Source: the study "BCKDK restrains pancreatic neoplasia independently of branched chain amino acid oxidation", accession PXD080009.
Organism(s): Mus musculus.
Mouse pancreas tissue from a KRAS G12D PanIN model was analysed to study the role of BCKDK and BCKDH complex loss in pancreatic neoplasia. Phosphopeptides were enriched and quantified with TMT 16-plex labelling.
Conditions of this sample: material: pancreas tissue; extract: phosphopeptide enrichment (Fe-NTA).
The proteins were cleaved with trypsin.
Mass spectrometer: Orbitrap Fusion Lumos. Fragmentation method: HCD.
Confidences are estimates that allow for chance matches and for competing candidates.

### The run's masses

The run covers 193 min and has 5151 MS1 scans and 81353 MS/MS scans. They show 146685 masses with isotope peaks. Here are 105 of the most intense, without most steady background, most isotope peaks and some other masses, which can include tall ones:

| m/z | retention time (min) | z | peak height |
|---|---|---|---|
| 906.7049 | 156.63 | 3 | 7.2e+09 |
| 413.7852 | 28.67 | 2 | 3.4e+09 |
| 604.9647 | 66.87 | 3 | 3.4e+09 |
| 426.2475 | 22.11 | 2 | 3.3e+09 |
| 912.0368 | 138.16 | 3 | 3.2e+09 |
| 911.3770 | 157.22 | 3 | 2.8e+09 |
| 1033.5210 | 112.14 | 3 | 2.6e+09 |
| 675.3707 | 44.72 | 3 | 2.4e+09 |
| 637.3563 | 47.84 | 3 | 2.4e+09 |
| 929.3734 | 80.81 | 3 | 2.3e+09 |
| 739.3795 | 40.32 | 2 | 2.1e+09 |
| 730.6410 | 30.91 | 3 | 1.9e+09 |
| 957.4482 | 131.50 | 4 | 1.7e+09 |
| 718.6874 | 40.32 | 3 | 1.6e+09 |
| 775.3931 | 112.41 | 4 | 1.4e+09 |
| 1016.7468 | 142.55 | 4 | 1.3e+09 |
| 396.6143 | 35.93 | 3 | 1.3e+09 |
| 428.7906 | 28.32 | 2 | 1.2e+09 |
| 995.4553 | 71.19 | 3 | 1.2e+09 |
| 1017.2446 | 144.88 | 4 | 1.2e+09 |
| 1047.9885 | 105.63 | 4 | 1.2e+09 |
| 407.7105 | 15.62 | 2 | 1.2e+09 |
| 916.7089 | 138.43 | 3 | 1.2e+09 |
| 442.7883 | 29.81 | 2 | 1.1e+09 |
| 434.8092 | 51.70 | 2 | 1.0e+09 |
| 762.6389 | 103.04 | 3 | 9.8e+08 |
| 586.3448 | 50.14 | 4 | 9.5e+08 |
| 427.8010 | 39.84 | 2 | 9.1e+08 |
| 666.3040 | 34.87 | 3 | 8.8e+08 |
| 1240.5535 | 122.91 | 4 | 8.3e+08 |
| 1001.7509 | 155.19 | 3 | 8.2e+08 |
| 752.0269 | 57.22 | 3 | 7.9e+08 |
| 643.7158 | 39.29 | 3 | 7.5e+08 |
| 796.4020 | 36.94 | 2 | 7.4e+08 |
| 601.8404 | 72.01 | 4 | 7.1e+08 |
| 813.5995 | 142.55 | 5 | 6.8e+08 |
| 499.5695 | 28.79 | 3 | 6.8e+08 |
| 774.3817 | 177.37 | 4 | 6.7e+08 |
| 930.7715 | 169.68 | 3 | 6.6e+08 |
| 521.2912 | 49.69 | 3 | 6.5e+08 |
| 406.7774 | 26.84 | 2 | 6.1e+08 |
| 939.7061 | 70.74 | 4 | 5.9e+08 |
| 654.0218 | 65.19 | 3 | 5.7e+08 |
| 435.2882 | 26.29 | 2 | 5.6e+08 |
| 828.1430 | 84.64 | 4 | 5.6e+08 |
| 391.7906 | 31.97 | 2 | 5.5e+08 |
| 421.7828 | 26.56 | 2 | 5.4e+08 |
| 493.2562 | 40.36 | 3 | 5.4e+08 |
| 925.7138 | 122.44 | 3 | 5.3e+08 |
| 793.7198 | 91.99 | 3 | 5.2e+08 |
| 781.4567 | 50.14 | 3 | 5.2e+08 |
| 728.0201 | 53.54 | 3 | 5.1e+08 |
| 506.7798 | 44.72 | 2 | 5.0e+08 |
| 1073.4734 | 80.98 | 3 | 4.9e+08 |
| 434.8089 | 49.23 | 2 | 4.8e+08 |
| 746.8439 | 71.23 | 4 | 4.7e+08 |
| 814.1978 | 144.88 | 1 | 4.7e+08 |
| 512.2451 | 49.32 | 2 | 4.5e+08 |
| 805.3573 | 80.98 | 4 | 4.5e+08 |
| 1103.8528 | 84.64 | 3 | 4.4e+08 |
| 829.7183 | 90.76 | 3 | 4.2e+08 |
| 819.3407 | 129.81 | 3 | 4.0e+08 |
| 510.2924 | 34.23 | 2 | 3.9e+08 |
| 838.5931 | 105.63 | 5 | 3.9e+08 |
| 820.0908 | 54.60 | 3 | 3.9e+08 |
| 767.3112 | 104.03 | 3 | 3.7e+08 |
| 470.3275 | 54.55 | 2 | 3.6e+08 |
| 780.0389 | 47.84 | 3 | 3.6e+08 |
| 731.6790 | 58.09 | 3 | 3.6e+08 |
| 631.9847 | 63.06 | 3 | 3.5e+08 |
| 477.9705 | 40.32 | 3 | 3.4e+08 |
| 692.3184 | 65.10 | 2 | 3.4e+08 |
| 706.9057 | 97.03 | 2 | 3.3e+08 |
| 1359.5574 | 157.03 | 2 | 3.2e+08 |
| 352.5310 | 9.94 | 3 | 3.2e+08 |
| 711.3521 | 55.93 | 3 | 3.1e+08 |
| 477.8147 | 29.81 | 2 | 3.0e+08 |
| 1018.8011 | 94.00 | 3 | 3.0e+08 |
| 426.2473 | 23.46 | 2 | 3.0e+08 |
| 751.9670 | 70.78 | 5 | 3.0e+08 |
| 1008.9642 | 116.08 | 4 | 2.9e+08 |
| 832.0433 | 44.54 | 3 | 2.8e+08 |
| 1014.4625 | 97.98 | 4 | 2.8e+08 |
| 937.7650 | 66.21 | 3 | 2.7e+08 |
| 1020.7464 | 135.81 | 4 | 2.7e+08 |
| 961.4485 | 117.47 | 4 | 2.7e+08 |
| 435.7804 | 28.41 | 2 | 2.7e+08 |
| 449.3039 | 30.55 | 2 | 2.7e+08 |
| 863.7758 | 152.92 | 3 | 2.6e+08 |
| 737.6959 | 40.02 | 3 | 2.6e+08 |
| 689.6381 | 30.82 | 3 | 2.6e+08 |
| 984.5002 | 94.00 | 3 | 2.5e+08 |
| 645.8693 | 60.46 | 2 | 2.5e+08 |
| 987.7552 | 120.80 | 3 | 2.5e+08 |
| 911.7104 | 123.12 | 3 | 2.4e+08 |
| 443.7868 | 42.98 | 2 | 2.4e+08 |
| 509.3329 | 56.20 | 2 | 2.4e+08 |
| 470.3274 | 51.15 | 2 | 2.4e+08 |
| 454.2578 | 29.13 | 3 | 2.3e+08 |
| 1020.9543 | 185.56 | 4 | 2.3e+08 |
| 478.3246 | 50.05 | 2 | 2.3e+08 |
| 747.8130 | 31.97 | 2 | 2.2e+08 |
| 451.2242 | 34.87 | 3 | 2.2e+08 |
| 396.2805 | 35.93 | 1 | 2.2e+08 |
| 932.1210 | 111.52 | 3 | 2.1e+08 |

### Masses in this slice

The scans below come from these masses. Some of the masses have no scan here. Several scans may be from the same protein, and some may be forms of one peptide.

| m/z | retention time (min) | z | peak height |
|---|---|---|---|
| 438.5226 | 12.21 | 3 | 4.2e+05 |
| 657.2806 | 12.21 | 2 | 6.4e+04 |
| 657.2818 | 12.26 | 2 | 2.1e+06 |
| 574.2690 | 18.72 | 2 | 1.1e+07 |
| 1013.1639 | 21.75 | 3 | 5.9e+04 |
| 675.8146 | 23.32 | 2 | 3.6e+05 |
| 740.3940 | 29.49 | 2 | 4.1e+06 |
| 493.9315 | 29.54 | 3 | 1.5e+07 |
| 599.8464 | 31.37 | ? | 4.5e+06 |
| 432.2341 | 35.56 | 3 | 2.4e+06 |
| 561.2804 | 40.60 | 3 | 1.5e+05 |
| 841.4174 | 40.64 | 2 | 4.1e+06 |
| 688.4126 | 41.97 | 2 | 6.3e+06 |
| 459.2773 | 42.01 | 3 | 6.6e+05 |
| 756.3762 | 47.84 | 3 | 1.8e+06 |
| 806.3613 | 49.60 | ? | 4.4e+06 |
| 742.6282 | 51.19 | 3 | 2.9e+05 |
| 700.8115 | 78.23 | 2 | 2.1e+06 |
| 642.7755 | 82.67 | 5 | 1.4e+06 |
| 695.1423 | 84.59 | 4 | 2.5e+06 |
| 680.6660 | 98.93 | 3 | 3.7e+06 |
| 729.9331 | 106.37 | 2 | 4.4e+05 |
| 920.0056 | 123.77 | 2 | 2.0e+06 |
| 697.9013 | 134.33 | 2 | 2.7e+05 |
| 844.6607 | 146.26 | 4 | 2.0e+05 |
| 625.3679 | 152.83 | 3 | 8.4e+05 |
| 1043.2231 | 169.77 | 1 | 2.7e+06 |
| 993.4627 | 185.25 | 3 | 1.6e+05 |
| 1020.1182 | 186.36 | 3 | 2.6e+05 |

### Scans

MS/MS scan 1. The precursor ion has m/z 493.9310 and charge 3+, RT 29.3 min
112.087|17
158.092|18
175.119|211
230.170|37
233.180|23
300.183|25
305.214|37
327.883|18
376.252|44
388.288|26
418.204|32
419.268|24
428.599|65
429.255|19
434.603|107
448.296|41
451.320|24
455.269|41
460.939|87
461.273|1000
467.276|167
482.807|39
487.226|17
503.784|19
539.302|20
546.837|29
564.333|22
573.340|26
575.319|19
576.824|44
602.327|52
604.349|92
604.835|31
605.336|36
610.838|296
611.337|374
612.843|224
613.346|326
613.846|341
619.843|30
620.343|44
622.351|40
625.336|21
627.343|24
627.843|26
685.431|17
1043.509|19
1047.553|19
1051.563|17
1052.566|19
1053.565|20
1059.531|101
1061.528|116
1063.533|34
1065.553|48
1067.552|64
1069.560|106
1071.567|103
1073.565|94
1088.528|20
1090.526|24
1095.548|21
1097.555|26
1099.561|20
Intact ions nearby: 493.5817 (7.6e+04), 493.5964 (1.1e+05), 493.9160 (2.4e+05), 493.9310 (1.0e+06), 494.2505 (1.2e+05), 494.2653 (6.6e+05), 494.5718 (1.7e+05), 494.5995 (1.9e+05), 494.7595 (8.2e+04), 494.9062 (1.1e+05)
Peptide: [TMTpro]-ASK[TMTpro]S[Phospho]QDR [0.95]
What each peak is:
461.27	prec-H3PO4(3+)
175.12	y1
604.35	b6-H3PO4(2+)
376.25	b1
448.30	b3(2+)
482.81	b4-H3PO4(2+)
305.21	whole tag
418.20	y3
546.84	b5-H3PO4(2+)
503.78	y6-H3PO4(2+)
158.09	y1-NH3
112.09	R-NH3 immonium
487.23	y4-H3PO4

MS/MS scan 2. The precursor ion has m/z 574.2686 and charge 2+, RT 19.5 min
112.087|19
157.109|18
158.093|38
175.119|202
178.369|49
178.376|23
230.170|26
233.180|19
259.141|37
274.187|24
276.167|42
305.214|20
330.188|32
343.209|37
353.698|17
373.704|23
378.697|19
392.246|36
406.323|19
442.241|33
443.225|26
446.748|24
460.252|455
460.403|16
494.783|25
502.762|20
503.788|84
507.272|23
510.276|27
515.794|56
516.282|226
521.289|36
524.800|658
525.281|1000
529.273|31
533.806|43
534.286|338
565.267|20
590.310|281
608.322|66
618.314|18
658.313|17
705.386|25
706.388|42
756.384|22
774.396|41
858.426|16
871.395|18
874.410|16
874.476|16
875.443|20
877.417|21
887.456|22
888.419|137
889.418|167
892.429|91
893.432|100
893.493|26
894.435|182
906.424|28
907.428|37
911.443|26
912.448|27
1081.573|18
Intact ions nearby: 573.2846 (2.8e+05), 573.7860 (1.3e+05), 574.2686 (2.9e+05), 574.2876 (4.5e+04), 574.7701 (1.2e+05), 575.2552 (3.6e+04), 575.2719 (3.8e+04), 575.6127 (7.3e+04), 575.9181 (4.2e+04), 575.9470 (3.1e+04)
Peptide: [TMTpro]-SES[Phospho]PSTR [0.98]
What each peak is:
525.28	prec-H3PO4(2+)
460.25	y4
590.31	b3-H3PO4
175.12	y1
276.17	y2
774.40	b5-H3PO4
158.09	y1-NH3
259.14	y2-NH3
392.25	b1
521.29	b2
442.24	y4-H2O
529.27	y5-H3PO4
443.23	y4-NH3
565.27	prec-H2O(2+)
305.21	whole tag
875.44	b6-H3PO4
112.09	R-NH3 immonium
157.11	y1-H2O
658.31	y6-H3PO4

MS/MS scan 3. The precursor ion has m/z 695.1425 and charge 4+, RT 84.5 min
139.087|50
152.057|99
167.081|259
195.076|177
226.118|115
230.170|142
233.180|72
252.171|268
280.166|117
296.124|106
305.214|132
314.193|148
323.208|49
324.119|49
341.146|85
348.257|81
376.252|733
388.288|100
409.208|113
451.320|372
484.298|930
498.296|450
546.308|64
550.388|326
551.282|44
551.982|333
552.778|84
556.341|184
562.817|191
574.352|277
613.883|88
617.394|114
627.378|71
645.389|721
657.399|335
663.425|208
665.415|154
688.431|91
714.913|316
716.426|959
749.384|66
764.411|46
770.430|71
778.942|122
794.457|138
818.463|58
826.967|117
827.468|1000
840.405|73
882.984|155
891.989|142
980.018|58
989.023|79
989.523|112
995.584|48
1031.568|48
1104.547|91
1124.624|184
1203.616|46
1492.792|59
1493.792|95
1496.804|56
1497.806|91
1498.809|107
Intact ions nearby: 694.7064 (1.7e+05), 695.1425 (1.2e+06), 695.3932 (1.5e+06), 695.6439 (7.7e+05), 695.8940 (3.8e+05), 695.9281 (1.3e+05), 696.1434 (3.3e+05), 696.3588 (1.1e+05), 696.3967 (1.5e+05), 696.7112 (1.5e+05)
Peptide: [TMTpro]-APTAALS[Dehydrated]PEPQDSK[TMTpro]EDVK[TMTpro] [0.75]; alternatively [TMTpro]-APTAALSPE[Dehydrated]PQDSK[TMTpro]EDVK[TMTpro] [0.10]
The peaks do not settle the modification site.
What each peak is for the leading candidate:
827.47	y9(2+)
716.43	b5
376.25	b1
645.39	b4
451.32	y1
657.40	y6(2+)
551.98	y9(3+)
550.39	y2
714.91	y7(2+)
574.35	b3
167.08	S[Dehydrated]P internal
556.34	b3-H2O
1124.62	b9
882.98	y10-H2O(2+)
665.42	y3
891.99	y10(2+)
794.46	y4
305.21	whole tag
778.94	y8(2+)
280.17	LS[Dehydrated]P internal
226.12	PQ internal
617.39	a4
409.21	LS[Dehydrated]PE internal
989.52	PQDSK[TMTpro]E internal
296.12	S[Dehydrated]PE internal
688.43	a5
613.88	y5(2+)
341.15	PQD internal
348.26	a1
627.38	b4-H2O
770.43	y8-NH3(2+)
818.46	y9-H2O(2+)
139.09	S[Dehydrated]P-CO internal
1031.57	y13(2+)
995.58	b8
764.41	DSK[TMTpro]E internal

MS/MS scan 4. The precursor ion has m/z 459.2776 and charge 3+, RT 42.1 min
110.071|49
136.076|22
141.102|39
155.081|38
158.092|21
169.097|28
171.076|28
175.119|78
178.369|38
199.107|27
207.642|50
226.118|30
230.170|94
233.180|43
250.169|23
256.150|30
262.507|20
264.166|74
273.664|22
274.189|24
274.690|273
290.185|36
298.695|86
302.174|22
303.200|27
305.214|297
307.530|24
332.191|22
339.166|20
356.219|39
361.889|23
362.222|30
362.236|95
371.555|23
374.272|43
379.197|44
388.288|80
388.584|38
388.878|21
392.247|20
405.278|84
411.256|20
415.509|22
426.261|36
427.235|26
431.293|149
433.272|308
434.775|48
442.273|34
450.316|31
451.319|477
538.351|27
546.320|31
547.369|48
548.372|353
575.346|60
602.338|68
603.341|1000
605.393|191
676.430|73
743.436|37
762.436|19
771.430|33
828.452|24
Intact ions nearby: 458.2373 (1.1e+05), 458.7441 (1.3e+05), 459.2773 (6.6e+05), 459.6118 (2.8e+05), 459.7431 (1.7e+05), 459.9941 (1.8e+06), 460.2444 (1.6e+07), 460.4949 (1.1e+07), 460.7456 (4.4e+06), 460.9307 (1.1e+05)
Peptide: [TMTpro]-GAPGSPGPK[TMTpro] [0.95]
What each peak is:
451.32	y1
548.37	y2
433.27	b2
305.21	whole tag
274.69	y2(2+)
605.39	y3
362.24	b1
405.28	a2
743.44	a6
771.43	b6
226.12	APG internal
303.20	y3(2+)
828.45	b7
339.17	PGSP internal

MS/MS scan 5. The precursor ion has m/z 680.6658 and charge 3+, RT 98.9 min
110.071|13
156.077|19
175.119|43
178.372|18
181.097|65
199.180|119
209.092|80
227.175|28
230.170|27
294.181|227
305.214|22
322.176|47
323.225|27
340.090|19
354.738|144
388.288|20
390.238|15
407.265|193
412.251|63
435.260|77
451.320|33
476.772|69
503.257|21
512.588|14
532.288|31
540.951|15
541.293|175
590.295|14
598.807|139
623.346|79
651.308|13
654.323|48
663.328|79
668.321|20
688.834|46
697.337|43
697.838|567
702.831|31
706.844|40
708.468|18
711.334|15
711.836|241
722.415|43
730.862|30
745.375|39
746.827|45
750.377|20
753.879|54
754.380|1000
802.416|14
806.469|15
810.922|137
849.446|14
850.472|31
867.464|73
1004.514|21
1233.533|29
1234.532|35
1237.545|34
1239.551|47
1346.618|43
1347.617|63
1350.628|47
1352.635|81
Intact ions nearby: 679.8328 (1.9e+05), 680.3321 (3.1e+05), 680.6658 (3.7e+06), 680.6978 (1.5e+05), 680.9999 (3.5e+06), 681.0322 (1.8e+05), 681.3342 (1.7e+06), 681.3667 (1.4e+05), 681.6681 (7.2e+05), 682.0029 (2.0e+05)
Peptide: no reliable match

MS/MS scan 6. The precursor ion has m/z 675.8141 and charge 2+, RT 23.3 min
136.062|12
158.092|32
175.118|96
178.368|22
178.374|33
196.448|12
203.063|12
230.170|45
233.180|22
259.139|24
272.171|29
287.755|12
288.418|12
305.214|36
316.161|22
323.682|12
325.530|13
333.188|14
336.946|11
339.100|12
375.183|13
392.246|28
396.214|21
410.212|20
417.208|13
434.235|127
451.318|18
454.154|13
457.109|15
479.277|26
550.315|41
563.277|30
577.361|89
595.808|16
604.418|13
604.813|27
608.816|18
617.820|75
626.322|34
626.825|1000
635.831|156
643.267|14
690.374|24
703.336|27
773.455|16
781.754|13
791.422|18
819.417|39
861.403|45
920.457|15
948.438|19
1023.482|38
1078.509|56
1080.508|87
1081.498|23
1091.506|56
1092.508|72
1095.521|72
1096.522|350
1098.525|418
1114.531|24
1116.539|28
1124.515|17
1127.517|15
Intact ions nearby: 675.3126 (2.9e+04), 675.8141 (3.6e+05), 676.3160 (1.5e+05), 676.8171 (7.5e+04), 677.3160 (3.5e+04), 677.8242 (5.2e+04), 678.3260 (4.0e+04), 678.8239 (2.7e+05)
Peptide: [TMTpro]-SSAAS[Phospho]ETGTR [0.99]
What each peak is:
626.83	prec-H3PO4(2+)
434.24	y4
175.12	y1
861.40	y9-H3PO4
550.32	b3
819.42	b6-H3PO4
305.21	whole tag
158.09	y1-NH3
563.28	y5
392.25	b1
703.34	y7-H3PO4
479.28	b2
690.37	b5-H3PO4
259.14	y2-NH3
316.16	y3-NH3
920.46	b7-H3PO4
333.19	y3
417.21	y4-NH3

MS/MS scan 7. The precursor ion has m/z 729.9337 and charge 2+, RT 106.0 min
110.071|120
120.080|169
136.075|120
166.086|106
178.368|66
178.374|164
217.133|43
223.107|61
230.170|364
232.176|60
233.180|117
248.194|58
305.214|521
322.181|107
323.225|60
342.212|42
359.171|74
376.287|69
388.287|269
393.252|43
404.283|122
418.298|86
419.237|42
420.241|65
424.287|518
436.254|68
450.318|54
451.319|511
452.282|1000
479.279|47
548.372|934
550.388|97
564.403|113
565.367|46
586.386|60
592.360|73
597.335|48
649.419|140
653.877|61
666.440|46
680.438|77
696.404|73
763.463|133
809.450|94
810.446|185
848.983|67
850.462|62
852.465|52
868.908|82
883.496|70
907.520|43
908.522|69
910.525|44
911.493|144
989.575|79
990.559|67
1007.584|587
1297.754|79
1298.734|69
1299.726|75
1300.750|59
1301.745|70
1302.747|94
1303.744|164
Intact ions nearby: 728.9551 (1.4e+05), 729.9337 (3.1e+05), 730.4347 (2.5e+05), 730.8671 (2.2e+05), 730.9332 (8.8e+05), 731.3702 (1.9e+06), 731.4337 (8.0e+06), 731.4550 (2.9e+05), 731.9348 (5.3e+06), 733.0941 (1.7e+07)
Peptide: [TMTpro]-FPFNTPK[TMTpro] [0.99]
What each peak is:
452.28	b1
548.37	y2
1007.58	y6
305.21	whole tag
424.29	a1
451.32	y1
810.45	b4
120.08	F immonium
911.49	b5
649.42	y3
763.46	y4
989.58	y6-H2O
359.17	PFN internal
696.40	b3
883.50	a5
990.56	y6-NH3
910.53	y5

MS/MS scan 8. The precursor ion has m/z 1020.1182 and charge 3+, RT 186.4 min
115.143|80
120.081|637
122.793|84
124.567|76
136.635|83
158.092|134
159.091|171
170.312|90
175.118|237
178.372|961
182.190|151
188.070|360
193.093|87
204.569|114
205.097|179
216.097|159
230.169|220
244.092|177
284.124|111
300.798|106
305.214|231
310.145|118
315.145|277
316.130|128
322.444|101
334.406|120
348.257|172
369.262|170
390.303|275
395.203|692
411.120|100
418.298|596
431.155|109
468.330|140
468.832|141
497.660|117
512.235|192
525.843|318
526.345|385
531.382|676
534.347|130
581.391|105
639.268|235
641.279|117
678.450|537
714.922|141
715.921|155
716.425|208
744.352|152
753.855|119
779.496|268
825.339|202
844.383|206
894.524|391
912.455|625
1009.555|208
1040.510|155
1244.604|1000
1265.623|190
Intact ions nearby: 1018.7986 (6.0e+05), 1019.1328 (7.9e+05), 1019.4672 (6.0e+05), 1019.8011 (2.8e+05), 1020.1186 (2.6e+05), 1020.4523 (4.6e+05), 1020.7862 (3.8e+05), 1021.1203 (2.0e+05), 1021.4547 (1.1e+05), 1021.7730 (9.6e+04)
Peptide: [TMTpro]-LLFTDDS[Phospho]DS[Phospho]ENLPFRPEGLDQW [0.90]
What each peak is:
1244.60	y10
531.38	b2
120.08	F immonium
418.30	b1
678.45	b3
894.52	b5
315.15	y2-H2O
390.30	a1
779.50	b4
305.21	whole tag
1009.56	b6
844.38	y7
512.24	PEGLD internal
205.10	y1
159.09	W immonium
316.13	y2-NH3
284.12	PEG internal
431.16	y3-NH3

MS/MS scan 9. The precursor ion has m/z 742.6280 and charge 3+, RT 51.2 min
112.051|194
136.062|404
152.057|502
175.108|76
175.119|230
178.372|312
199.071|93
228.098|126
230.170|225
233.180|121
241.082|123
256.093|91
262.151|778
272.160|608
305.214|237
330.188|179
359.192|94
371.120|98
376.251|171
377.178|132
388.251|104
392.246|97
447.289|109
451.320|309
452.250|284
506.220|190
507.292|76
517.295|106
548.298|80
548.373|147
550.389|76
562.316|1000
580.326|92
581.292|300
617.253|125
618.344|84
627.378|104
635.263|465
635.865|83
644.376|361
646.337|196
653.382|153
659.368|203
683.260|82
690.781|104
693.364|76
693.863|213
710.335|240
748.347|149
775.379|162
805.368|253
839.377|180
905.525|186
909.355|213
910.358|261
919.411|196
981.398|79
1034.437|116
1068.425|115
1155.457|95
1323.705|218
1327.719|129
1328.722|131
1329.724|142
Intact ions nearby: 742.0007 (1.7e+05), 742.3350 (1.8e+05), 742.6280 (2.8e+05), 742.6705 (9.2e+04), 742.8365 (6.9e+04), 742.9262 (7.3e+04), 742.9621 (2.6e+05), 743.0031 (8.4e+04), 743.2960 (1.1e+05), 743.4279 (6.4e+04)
Peptide: [TMTpro]-M[Oxidation]EEEGS[Phospho]EDNGLEEDSR [0.99]
What each peak is:
262.15	y2
635.26	y5
581.29	b2
452.25	b1
805.37	y7
710.34	b3
305.21	whole tag
175.12	y1
646.34	b3-CH4SO
919.41	y8
506.22	y4
839.38	b4
775.38	b4-CH4SO
748.35	y6
377.18	y3
617.25	y5-H2O
1034.44	y9
517.30	b2-CH4SO

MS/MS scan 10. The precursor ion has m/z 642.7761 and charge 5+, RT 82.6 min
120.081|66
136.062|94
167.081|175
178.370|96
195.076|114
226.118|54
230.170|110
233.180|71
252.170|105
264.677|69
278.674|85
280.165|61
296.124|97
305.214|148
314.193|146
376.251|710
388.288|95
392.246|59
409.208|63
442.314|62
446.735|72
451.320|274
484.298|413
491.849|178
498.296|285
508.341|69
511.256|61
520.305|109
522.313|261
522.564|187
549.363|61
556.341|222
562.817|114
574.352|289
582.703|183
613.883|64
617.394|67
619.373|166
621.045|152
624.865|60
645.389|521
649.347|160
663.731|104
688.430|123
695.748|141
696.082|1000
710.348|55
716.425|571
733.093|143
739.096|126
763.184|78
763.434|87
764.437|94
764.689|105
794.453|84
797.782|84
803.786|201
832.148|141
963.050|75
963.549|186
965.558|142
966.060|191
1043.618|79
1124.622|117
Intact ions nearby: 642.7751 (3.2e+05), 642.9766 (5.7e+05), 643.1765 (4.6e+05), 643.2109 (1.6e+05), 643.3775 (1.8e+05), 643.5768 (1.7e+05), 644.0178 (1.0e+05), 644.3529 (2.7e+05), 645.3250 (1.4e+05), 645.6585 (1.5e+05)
Peptide: no reliable match

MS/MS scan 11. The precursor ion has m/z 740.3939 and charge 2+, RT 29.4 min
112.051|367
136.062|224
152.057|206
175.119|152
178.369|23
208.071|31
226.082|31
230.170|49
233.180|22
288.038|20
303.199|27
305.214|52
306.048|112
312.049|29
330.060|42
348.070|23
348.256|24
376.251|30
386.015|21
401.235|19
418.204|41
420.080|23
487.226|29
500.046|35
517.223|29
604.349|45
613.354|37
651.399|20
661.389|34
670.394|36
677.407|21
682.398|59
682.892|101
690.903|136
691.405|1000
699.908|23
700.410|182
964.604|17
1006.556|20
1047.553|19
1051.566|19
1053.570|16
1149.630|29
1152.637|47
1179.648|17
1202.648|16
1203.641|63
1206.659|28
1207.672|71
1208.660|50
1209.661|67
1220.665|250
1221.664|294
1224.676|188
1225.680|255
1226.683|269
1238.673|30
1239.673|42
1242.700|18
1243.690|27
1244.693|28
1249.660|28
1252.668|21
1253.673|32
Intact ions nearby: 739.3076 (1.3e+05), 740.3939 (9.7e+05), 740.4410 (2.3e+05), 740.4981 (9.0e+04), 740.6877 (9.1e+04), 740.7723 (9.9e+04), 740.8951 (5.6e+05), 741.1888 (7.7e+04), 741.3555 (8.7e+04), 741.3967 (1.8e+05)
Same neutral mass as scan 1, at another charge and at about the same time. The peaks in common include that scan's b1, y1 and y3.
Peptide: [TMTpro]-ASK[TMTpro]S[Phospho]QDR [0.55]
What each peak is:
691.41	prec-H3PO4(2+)
175.12	y1
1207.67	b6-H3PO4
305.21	whole tag
604.35	b6-H3PO4(2+)
418.20	y3
376.25	b1
487.23	y4-H3PO4
348.26	a1
1006.56	y6-H3PO4
964.60	b4-H3PO4

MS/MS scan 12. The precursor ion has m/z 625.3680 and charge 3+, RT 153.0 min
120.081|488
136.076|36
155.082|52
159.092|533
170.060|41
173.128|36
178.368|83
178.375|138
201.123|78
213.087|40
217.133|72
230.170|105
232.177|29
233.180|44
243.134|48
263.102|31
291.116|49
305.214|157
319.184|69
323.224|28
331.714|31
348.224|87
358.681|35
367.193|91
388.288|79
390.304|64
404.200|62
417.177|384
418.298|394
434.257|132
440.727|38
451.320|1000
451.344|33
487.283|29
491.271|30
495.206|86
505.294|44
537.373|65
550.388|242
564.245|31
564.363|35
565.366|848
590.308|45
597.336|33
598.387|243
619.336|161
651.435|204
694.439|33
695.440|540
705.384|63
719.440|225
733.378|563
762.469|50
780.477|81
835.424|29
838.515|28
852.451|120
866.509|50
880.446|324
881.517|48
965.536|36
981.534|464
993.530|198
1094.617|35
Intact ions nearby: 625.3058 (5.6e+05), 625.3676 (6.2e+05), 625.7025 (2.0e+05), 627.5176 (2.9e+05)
Peptide: [TMTpro]-LFPGFDLETVK[TMTpro] [0.99]
What each peak is:
451.32	y1
565.37	b2
120.08	F immonium
981.53	b6
418.30	b1
417.18	PGFD internal
550.39	y2
719.44	b4
651.44	y3
305.21	whole tag
780.48	y4
201.12	TV internal
537.37	a2
390.30	a1
155.08	PG internal
762.47	y4-H2O
866.51	b5
243.13	LE internal
173.13	TV-CO internal
1094.62	b7
263.10	FD internal
838.52	a5
Probable second peptide in the scan: [TMTpro]-EANNFLWPFK[TMTpro]/3 at m/z 625.35, with b2 505.29, y2 598.39, b3 619.34, y3 695.44, b4 733.38, b5 880.45, y4 881.52, b6 993.53

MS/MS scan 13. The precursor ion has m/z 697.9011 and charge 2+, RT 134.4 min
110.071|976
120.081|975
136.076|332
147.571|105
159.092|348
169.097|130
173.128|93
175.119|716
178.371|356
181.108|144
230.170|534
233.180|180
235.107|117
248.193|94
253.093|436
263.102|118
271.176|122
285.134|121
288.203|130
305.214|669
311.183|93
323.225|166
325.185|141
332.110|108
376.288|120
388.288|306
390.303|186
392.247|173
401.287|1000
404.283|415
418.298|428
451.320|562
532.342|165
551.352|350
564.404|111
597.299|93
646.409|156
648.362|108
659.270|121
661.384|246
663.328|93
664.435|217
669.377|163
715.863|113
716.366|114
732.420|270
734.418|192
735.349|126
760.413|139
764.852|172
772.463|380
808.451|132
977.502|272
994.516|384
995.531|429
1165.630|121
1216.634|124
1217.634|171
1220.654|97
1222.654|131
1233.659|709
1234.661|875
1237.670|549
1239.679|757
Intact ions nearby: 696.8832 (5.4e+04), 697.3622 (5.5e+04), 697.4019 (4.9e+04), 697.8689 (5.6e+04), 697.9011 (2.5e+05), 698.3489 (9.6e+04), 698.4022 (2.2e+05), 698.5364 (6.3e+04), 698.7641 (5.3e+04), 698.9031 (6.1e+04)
Peptide: [TMTpro]-INEAFDLLR [0.99]
What each peak is:
401.29	y3
120.08	F immonium
175.12	y1
305.21	whole tag
418.30	b1
994.52	b6
977.50	y8
732.42	b4
661.38	b3
734.42	y6
390.30	a1
532.34	b2
288.20	y2
271.18	y2-NH3

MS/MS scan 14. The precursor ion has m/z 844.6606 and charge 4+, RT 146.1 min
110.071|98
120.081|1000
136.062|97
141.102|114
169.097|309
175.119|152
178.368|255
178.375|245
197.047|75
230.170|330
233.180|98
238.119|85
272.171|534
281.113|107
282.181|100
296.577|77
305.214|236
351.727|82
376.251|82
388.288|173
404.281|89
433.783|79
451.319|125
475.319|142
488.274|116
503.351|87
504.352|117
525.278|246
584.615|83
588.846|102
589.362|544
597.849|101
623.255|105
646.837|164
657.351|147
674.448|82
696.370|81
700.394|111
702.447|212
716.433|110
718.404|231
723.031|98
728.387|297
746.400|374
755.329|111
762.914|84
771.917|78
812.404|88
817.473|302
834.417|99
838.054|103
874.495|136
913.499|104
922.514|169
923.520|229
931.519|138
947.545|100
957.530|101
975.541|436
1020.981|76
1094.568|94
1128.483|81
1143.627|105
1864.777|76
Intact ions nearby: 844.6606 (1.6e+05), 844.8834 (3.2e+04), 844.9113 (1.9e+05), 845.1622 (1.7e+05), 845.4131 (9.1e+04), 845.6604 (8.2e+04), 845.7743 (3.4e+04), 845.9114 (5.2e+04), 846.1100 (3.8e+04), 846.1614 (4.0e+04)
Peptide: [TMTpro]-GLNLDGTPALSTLGGFS[Phospho]PAS[Phospho]K[TMTpro]PSS[Phospho]PR [0.60]; alternatively [TMTpro]-GLNLDGTPALS[Phospho]TLGGFSPAS[Phospho]K[TMTpro]PSS[Phospho]PR [0.10]; alternatively [TMTpro]-GLNLDGTPALSTLGGFS[Phospho]PAS[Phospho]K[TMTpro]PS[Phospho]SPR [0.10]; alternatively [TMTpro]-GLNLDGTPALST[Phospho]LGGFSPAS[Phospho]K[TMTpro]PSS[Phospho]PR [0.05]
The peaks do not settle the modification site.
What each peak is for the leading candidate:
120.08	F immonium
589.36	b3
272.17	y2
975.54	b7
817.47	b5
525.28	y5-H3PO4
305.21	whole tag
702.45	b4
646.84	y9-H3PO4(2+)
175.12	y1
475.32	b2
874.50	b6
623.26	y5
1143.63	b9
957.53	b7-H2O
282.18	PAL internal
947.55	a7
674.45	a4

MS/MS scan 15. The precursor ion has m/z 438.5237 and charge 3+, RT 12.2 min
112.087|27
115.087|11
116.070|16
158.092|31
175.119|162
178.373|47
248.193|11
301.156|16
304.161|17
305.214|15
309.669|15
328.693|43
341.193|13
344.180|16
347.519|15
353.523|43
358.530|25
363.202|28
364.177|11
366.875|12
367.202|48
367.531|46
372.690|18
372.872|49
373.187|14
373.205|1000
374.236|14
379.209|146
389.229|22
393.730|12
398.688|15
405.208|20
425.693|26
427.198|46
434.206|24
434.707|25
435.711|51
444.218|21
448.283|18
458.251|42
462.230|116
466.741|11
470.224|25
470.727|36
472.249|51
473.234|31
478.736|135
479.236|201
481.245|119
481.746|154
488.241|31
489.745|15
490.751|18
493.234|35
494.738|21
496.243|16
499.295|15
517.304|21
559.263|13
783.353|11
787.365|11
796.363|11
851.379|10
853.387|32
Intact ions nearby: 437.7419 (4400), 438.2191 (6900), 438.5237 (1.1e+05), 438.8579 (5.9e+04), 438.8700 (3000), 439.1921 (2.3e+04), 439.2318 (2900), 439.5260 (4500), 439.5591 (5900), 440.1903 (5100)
Peptide: [TMTpro]-S[Phospho]GS[Phospho]RGTER [0.90]
What each peak is:
175.12	y1
462.23	y4
158.09	y1-NH3
112.09	R-NH3 immonium
444.22	a1
405.21	y3
372.69	y7-H3PO4(2+)
304.16	y2
344.18	y6-H3PO4(2+)
301.16	y5-NH3(2+)
309.67	y5(2+)
305.21	whole tag

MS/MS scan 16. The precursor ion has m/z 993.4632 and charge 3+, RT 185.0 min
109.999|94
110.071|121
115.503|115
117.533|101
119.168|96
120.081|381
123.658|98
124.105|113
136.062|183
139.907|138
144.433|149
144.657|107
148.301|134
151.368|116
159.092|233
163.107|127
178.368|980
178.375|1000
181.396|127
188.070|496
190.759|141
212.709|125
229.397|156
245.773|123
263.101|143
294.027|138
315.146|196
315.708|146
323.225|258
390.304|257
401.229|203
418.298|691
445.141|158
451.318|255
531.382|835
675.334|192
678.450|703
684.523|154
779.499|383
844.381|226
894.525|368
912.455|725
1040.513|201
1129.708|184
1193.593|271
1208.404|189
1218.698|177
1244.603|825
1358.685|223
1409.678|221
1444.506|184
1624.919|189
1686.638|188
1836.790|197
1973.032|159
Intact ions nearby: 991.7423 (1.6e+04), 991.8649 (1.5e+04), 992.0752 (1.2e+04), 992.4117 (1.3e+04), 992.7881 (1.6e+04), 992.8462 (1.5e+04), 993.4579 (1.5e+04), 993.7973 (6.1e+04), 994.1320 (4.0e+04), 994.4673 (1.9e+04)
Relative to scan 8, this peptide measures about 79.96 Da lighter. The peaks in common include that scan's b1, b2, b3, b4, b5, y7 and y10.
Peptide: [TMTpro]-LLFTDDS[Phospho]DSENLPFRPEGLDQW [0.75]; alternatively [TMTpro]-LLFTDDSDS[Phospho]ENLPFRPEGLDQW [0.15]
The peaks do not settle the modification site.
What each peak is for the leading candidate:
531.38	b2
1244.60	y10
678.45	b3
418.30	b1
779.50	b4
120.08	F immonium
894.53	b5
1193.59	b8-H3PO4
390.30	a1
159.09	W immonium
844.38	y7
1409.68	b10-H3PO4
401.23	PFR internal
315.15	y2-H2O

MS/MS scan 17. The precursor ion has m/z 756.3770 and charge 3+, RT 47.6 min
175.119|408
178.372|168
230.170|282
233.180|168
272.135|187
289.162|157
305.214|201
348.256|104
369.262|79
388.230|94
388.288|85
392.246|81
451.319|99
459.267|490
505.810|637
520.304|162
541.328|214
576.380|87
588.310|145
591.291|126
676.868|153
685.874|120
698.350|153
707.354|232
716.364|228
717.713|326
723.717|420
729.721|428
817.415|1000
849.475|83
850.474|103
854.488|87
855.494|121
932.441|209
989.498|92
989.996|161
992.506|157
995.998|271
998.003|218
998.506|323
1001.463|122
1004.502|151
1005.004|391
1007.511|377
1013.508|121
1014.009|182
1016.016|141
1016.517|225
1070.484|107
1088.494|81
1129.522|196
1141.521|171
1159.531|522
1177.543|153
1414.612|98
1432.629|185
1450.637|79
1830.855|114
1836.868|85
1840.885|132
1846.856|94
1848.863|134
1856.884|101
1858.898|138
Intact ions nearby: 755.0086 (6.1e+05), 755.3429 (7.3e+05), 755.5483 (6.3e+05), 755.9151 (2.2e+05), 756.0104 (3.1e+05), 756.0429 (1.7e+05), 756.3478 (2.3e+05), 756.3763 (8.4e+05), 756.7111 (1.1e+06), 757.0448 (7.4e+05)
Peptide: [TMTpro]-K[TMTpro]GTDASS[Phospho]DTQEAVNR [0.90]; alternatively [TMTpro]-K[TMTpro]GTDAS[Phospho]SDTQEAVNR [0.05]
The peaks do not settle the modification site.
What each peak is for the leading candidate:
817.42	y7
505.81	b4(2+)
1159.53	y11-H3PO4
459.27	y4
723.72	prec-H3PO4(3+)
175.12	y1
716.36	y6
541.33	b5(2+)
932.44	y8
305.21	whole tag
272.14	y2-NH3
1432.63	y14-H3PO4
289.16	y2
676.87	b8-H3PO4(2+)
588.31	y5
1001.46	y9-H3PO4
388.23	y3
1088.49	y10-H3PO4
369.26	b1(2+)

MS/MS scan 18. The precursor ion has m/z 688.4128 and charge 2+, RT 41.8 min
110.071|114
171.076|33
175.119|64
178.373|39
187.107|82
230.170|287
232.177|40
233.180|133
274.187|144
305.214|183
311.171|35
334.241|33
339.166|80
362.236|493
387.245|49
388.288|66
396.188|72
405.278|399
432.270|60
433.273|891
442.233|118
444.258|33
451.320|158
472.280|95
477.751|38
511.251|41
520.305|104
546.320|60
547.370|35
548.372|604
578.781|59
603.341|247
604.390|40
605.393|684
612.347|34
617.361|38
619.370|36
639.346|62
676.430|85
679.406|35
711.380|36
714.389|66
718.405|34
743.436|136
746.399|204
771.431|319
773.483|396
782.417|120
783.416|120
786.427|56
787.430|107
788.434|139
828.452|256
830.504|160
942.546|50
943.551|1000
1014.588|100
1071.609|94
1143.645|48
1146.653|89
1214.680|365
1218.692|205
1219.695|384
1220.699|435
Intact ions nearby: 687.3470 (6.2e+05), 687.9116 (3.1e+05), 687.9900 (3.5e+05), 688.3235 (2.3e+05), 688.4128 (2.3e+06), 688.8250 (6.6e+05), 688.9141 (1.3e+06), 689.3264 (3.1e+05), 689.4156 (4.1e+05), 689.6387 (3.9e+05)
The same neutral mass as scan 4, at another charge and at about the same time. The peaks in common include that scan's b1, b2, b6, b7, y1, y2 and y3.
Peptide: [TMTpro]-GAPGSPGPK[TMTpro] [0.90]
What each peak is:
943.55	y7
433.27	b2
605.39	y3
548.37	y2
362.24	b1
405.28	a2
771.43	b6
828.45	b7
305.21	whole tag
451.32	y1
743.44	a6
1014.59	y8
472.28	y7(2+)
339.17	PGSP internal
396.19	PGSPG internal
679.41	prec-H2O(2+)
334.24	a1

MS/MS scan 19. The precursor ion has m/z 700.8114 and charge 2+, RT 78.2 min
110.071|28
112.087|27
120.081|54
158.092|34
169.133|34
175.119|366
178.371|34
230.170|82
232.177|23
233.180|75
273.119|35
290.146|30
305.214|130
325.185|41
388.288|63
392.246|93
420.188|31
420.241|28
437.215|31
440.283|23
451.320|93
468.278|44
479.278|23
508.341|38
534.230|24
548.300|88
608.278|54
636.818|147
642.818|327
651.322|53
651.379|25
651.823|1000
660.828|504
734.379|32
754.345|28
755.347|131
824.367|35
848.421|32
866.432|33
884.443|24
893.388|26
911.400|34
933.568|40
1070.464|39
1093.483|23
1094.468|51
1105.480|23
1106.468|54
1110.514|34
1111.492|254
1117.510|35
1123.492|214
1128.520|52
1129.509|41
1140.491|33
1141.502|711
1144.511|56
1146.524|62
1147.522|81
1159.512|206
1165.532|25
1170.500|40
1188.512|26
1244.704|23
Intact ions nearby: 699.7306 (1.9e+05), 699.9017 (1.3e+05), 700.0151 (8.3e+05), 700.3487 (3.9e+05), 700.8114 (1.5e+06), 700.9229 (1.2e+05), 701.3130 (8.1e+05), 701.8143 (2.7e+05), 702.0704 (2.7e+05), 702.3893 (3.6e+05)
Peptide: [TMTpro]-SSS[Phospho]FGNFDR [0.98]
What each peak is:
651.82	prec-H3PO4(2+)
175.12	y1
755.35	y6
305.21	whole tag
392.25	b1
548.30	b3-H3PO4
120.08	F immonium
608.28	y5
1128.52	b8-H3PO4
273.12	y2-NH3
824.37	y7-H3PO4
911.40	y8-H3PO4
158.09	y1-NH3
866.43	b6-H3PO4
437.22	y3
420.19	y3-NH3
290.15	y2
112.09	R-NH3 immonium
534.23	y4-NH3
479.28	b2

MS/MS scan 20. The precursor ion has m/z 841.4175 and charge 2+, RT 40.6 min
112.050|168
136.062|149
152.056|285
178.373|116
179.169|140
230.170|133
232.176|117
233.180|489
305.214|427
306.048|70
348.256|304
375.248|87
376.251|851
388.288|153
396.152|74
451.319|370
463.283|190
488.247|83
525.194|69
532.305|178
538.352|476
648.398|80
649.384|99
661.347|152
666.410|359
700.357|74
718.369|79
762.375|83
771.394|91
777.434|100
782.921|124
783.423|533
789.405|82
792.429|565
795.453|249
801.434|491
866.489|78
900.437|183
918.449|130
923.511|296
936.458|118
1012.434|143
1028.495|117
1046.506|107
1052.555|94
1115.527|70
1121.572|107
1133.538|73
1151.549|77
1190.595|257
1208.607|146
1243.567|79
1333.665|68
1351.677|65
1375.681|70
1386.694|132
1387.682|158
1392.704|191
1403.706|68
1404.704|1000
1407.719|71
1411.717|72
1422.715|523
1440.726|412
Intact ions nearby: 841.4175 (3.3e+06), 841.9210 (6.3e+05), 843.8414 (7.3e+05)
Peptide: [TMTpro]-ASS[Phospho]EGAEQSK[TMTpro] [0.99]
What each peak is:
376.25	b1
792.43	prec-H3PO4(2+)
538.35	y2
305.21	whole tag
451.32	y1
666.41	y3
348.26	a1
923.51	y6
795.45	y4
463.28	b2
532.31	b3-H3PO4
661.35	b4-H3PO4
1208.61	y9-H3PO4
918.45	b7-H3PO4
1046.51	b8-H3PO4
1121.57	y8-H3PO4
649.38	y3-NH3
1052.56	y7
789.41	b6-H3PO4
648.40	y3-H2O
718.37	b5-H3PO4
866.49	y5
1133.54	b9-H3PO4

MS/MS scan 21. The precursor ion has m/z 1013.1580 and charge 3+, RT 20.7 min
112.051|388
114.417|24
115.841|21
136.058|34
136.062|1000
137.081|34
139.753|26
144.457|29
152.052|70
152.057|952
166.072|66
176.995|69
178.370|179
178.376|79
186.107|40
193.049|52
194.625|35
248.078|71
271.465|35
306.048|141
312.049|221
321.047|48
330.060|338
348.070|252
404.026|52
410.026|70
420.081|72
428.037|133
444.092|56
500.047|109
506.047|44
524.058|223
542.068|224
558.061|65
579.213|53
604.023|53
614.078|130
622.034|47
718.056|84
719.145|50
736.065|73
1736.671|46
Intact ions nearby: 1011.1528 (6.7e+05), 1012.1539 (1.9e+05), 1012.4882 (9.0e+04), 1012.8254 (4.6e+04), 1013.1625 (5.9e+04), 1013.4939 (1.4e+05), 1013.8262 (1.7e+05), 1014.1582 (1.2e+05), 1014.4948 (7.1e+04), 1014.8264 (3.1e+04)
Peptide: no peptide assigned

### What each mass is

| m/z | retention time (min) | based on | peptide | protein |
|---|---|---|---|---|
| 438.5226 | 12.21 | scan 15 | [TMTpro]-S[Phospho]GS[Phospho]RGTER | Safb |
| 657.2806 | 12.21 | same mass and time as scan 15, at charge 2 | [TMTpro]-S[Phospho]GS[Phospho]RGTER | Safb |
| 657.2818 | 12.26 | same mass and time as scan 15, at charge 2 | [TMTpro]-S[Phospho]GS[Phospho]RGTER | Safb |
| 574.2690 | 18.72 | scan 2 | [TMTpro]-SES[Phospho]PSTR | Safb (or a close relative) |
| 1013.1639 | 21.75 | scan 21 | unassigned | - |
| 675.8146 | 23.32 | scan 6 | [TMTpro]-SSAAS[Phospho]ETGTR | Safb |
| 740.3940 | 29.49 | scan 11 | [TMTpro]-ASK[TMTpro]S[Phospho]QDR (uncertain) | Safb (or a close relative), if the peptide is right |
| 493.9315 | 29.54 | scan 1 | [TMTpro]-ASK[TMTpro]S[Phospho]QDR | Safb (or a close relative) |
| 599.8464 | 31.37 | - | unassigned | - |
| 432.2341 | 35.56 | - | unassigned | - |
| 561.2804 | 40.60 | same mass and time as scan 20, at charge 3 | [TMTpro]-ASS[Phospho]EGAEQSK[TMTpro] | Bin2 |
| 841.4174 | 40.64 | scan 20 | [TMTpro]-ASS[Phospho]EGAEQSK[TMTpro] | Bin2 |
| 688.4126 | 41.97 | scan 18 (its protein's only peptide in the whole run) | [TMTpro]-GAPGSPGPK[TMTpro] | Col24a1 (rests on one peptide) |
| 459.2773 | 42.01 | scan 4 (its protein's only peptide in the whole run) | [TMTpro]-GAPGSPGPK[TMTpro] | Col24a1 (rests on one peptide) |
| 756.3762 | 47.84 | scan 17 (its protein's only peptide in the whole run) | [TMTpro]-K[TMTpro]GTDASS[Phospho]DTQEAVNR (site uncertain) | Polr1g (rests on one peptide) |
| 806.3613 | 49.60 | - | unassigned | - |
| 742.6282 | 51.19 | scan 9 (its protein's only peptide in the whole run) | [TMTpro]-M[Oxidation]EEEGS[Phospho]EDNGLEEDSR | Safb2 (rests on one peptide) |
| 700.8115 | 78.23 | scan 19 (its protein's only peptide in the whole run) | [TMTpro]-SSS[Phospho]FGNFDR | Samsn1 (rests on one peptide) |
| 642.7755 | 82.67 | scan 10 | unassigned | - |
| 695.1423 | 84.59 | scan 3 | [TMTpro]-APTAALS[Dehydrated]PEPQDSK[TMTpro]EDVK[TMTpro] (site uncertain) | Safb (or a close relative) |
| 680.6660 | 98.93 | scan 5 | unassigned | - |
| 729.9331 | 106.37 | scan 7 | [TMTpro]-FPFNTPK[TMTpro] | Asns |
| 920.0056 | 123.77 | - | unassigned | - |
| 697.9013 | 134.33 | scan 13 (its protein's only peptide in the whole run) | [TMTpro]-INEAFDLLR | Adh1 (rests on one peptide) |
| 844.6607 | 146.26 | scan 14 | [TMTpro]-GLNLDGTPALSTLGGFS[Phospho]PAS[Phospho]K[TMTpro]PSS[Phospho]PR (site uncertain) | Ccnl1 |
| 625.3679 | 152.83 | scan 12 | [TMTpro]-LFPGFDLETVK[TMTpro] | Asns |
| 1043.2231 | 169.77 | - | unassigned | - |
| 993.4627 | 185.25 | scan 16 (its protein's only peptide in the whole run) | [TMTpro]-LLFTDDS[Phospho]DSENLPFRPEGLDQW (site uncertain) | Pyy (rests on one peptide) |
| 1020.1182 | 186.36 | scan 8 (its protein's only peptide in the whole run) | [TMTpro]-LLFTDDS[Phospho]DS[Phospho]ENLPFRPEGLDQW | Pyy (rests on one peptide) |

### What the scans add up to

- Scans 1, 2, 3, 6 and 15: 5 peptides of Scaffold attachment factor B1 (Safb, D3YXK2). These scans cover residues 20-29, 296-302, 360-377, 577-584 and 608-614 of its 937 residues. 3 of the peptides could also come from a close relative. Scan 11 may belong here too.
- Scans 7 and 12: 2 peptides of Asparagine synthetase [glutamine-hydrolyzing] (Asns, Q61024). These scans cover residues 222-232 and 505-511 of its 561 residues.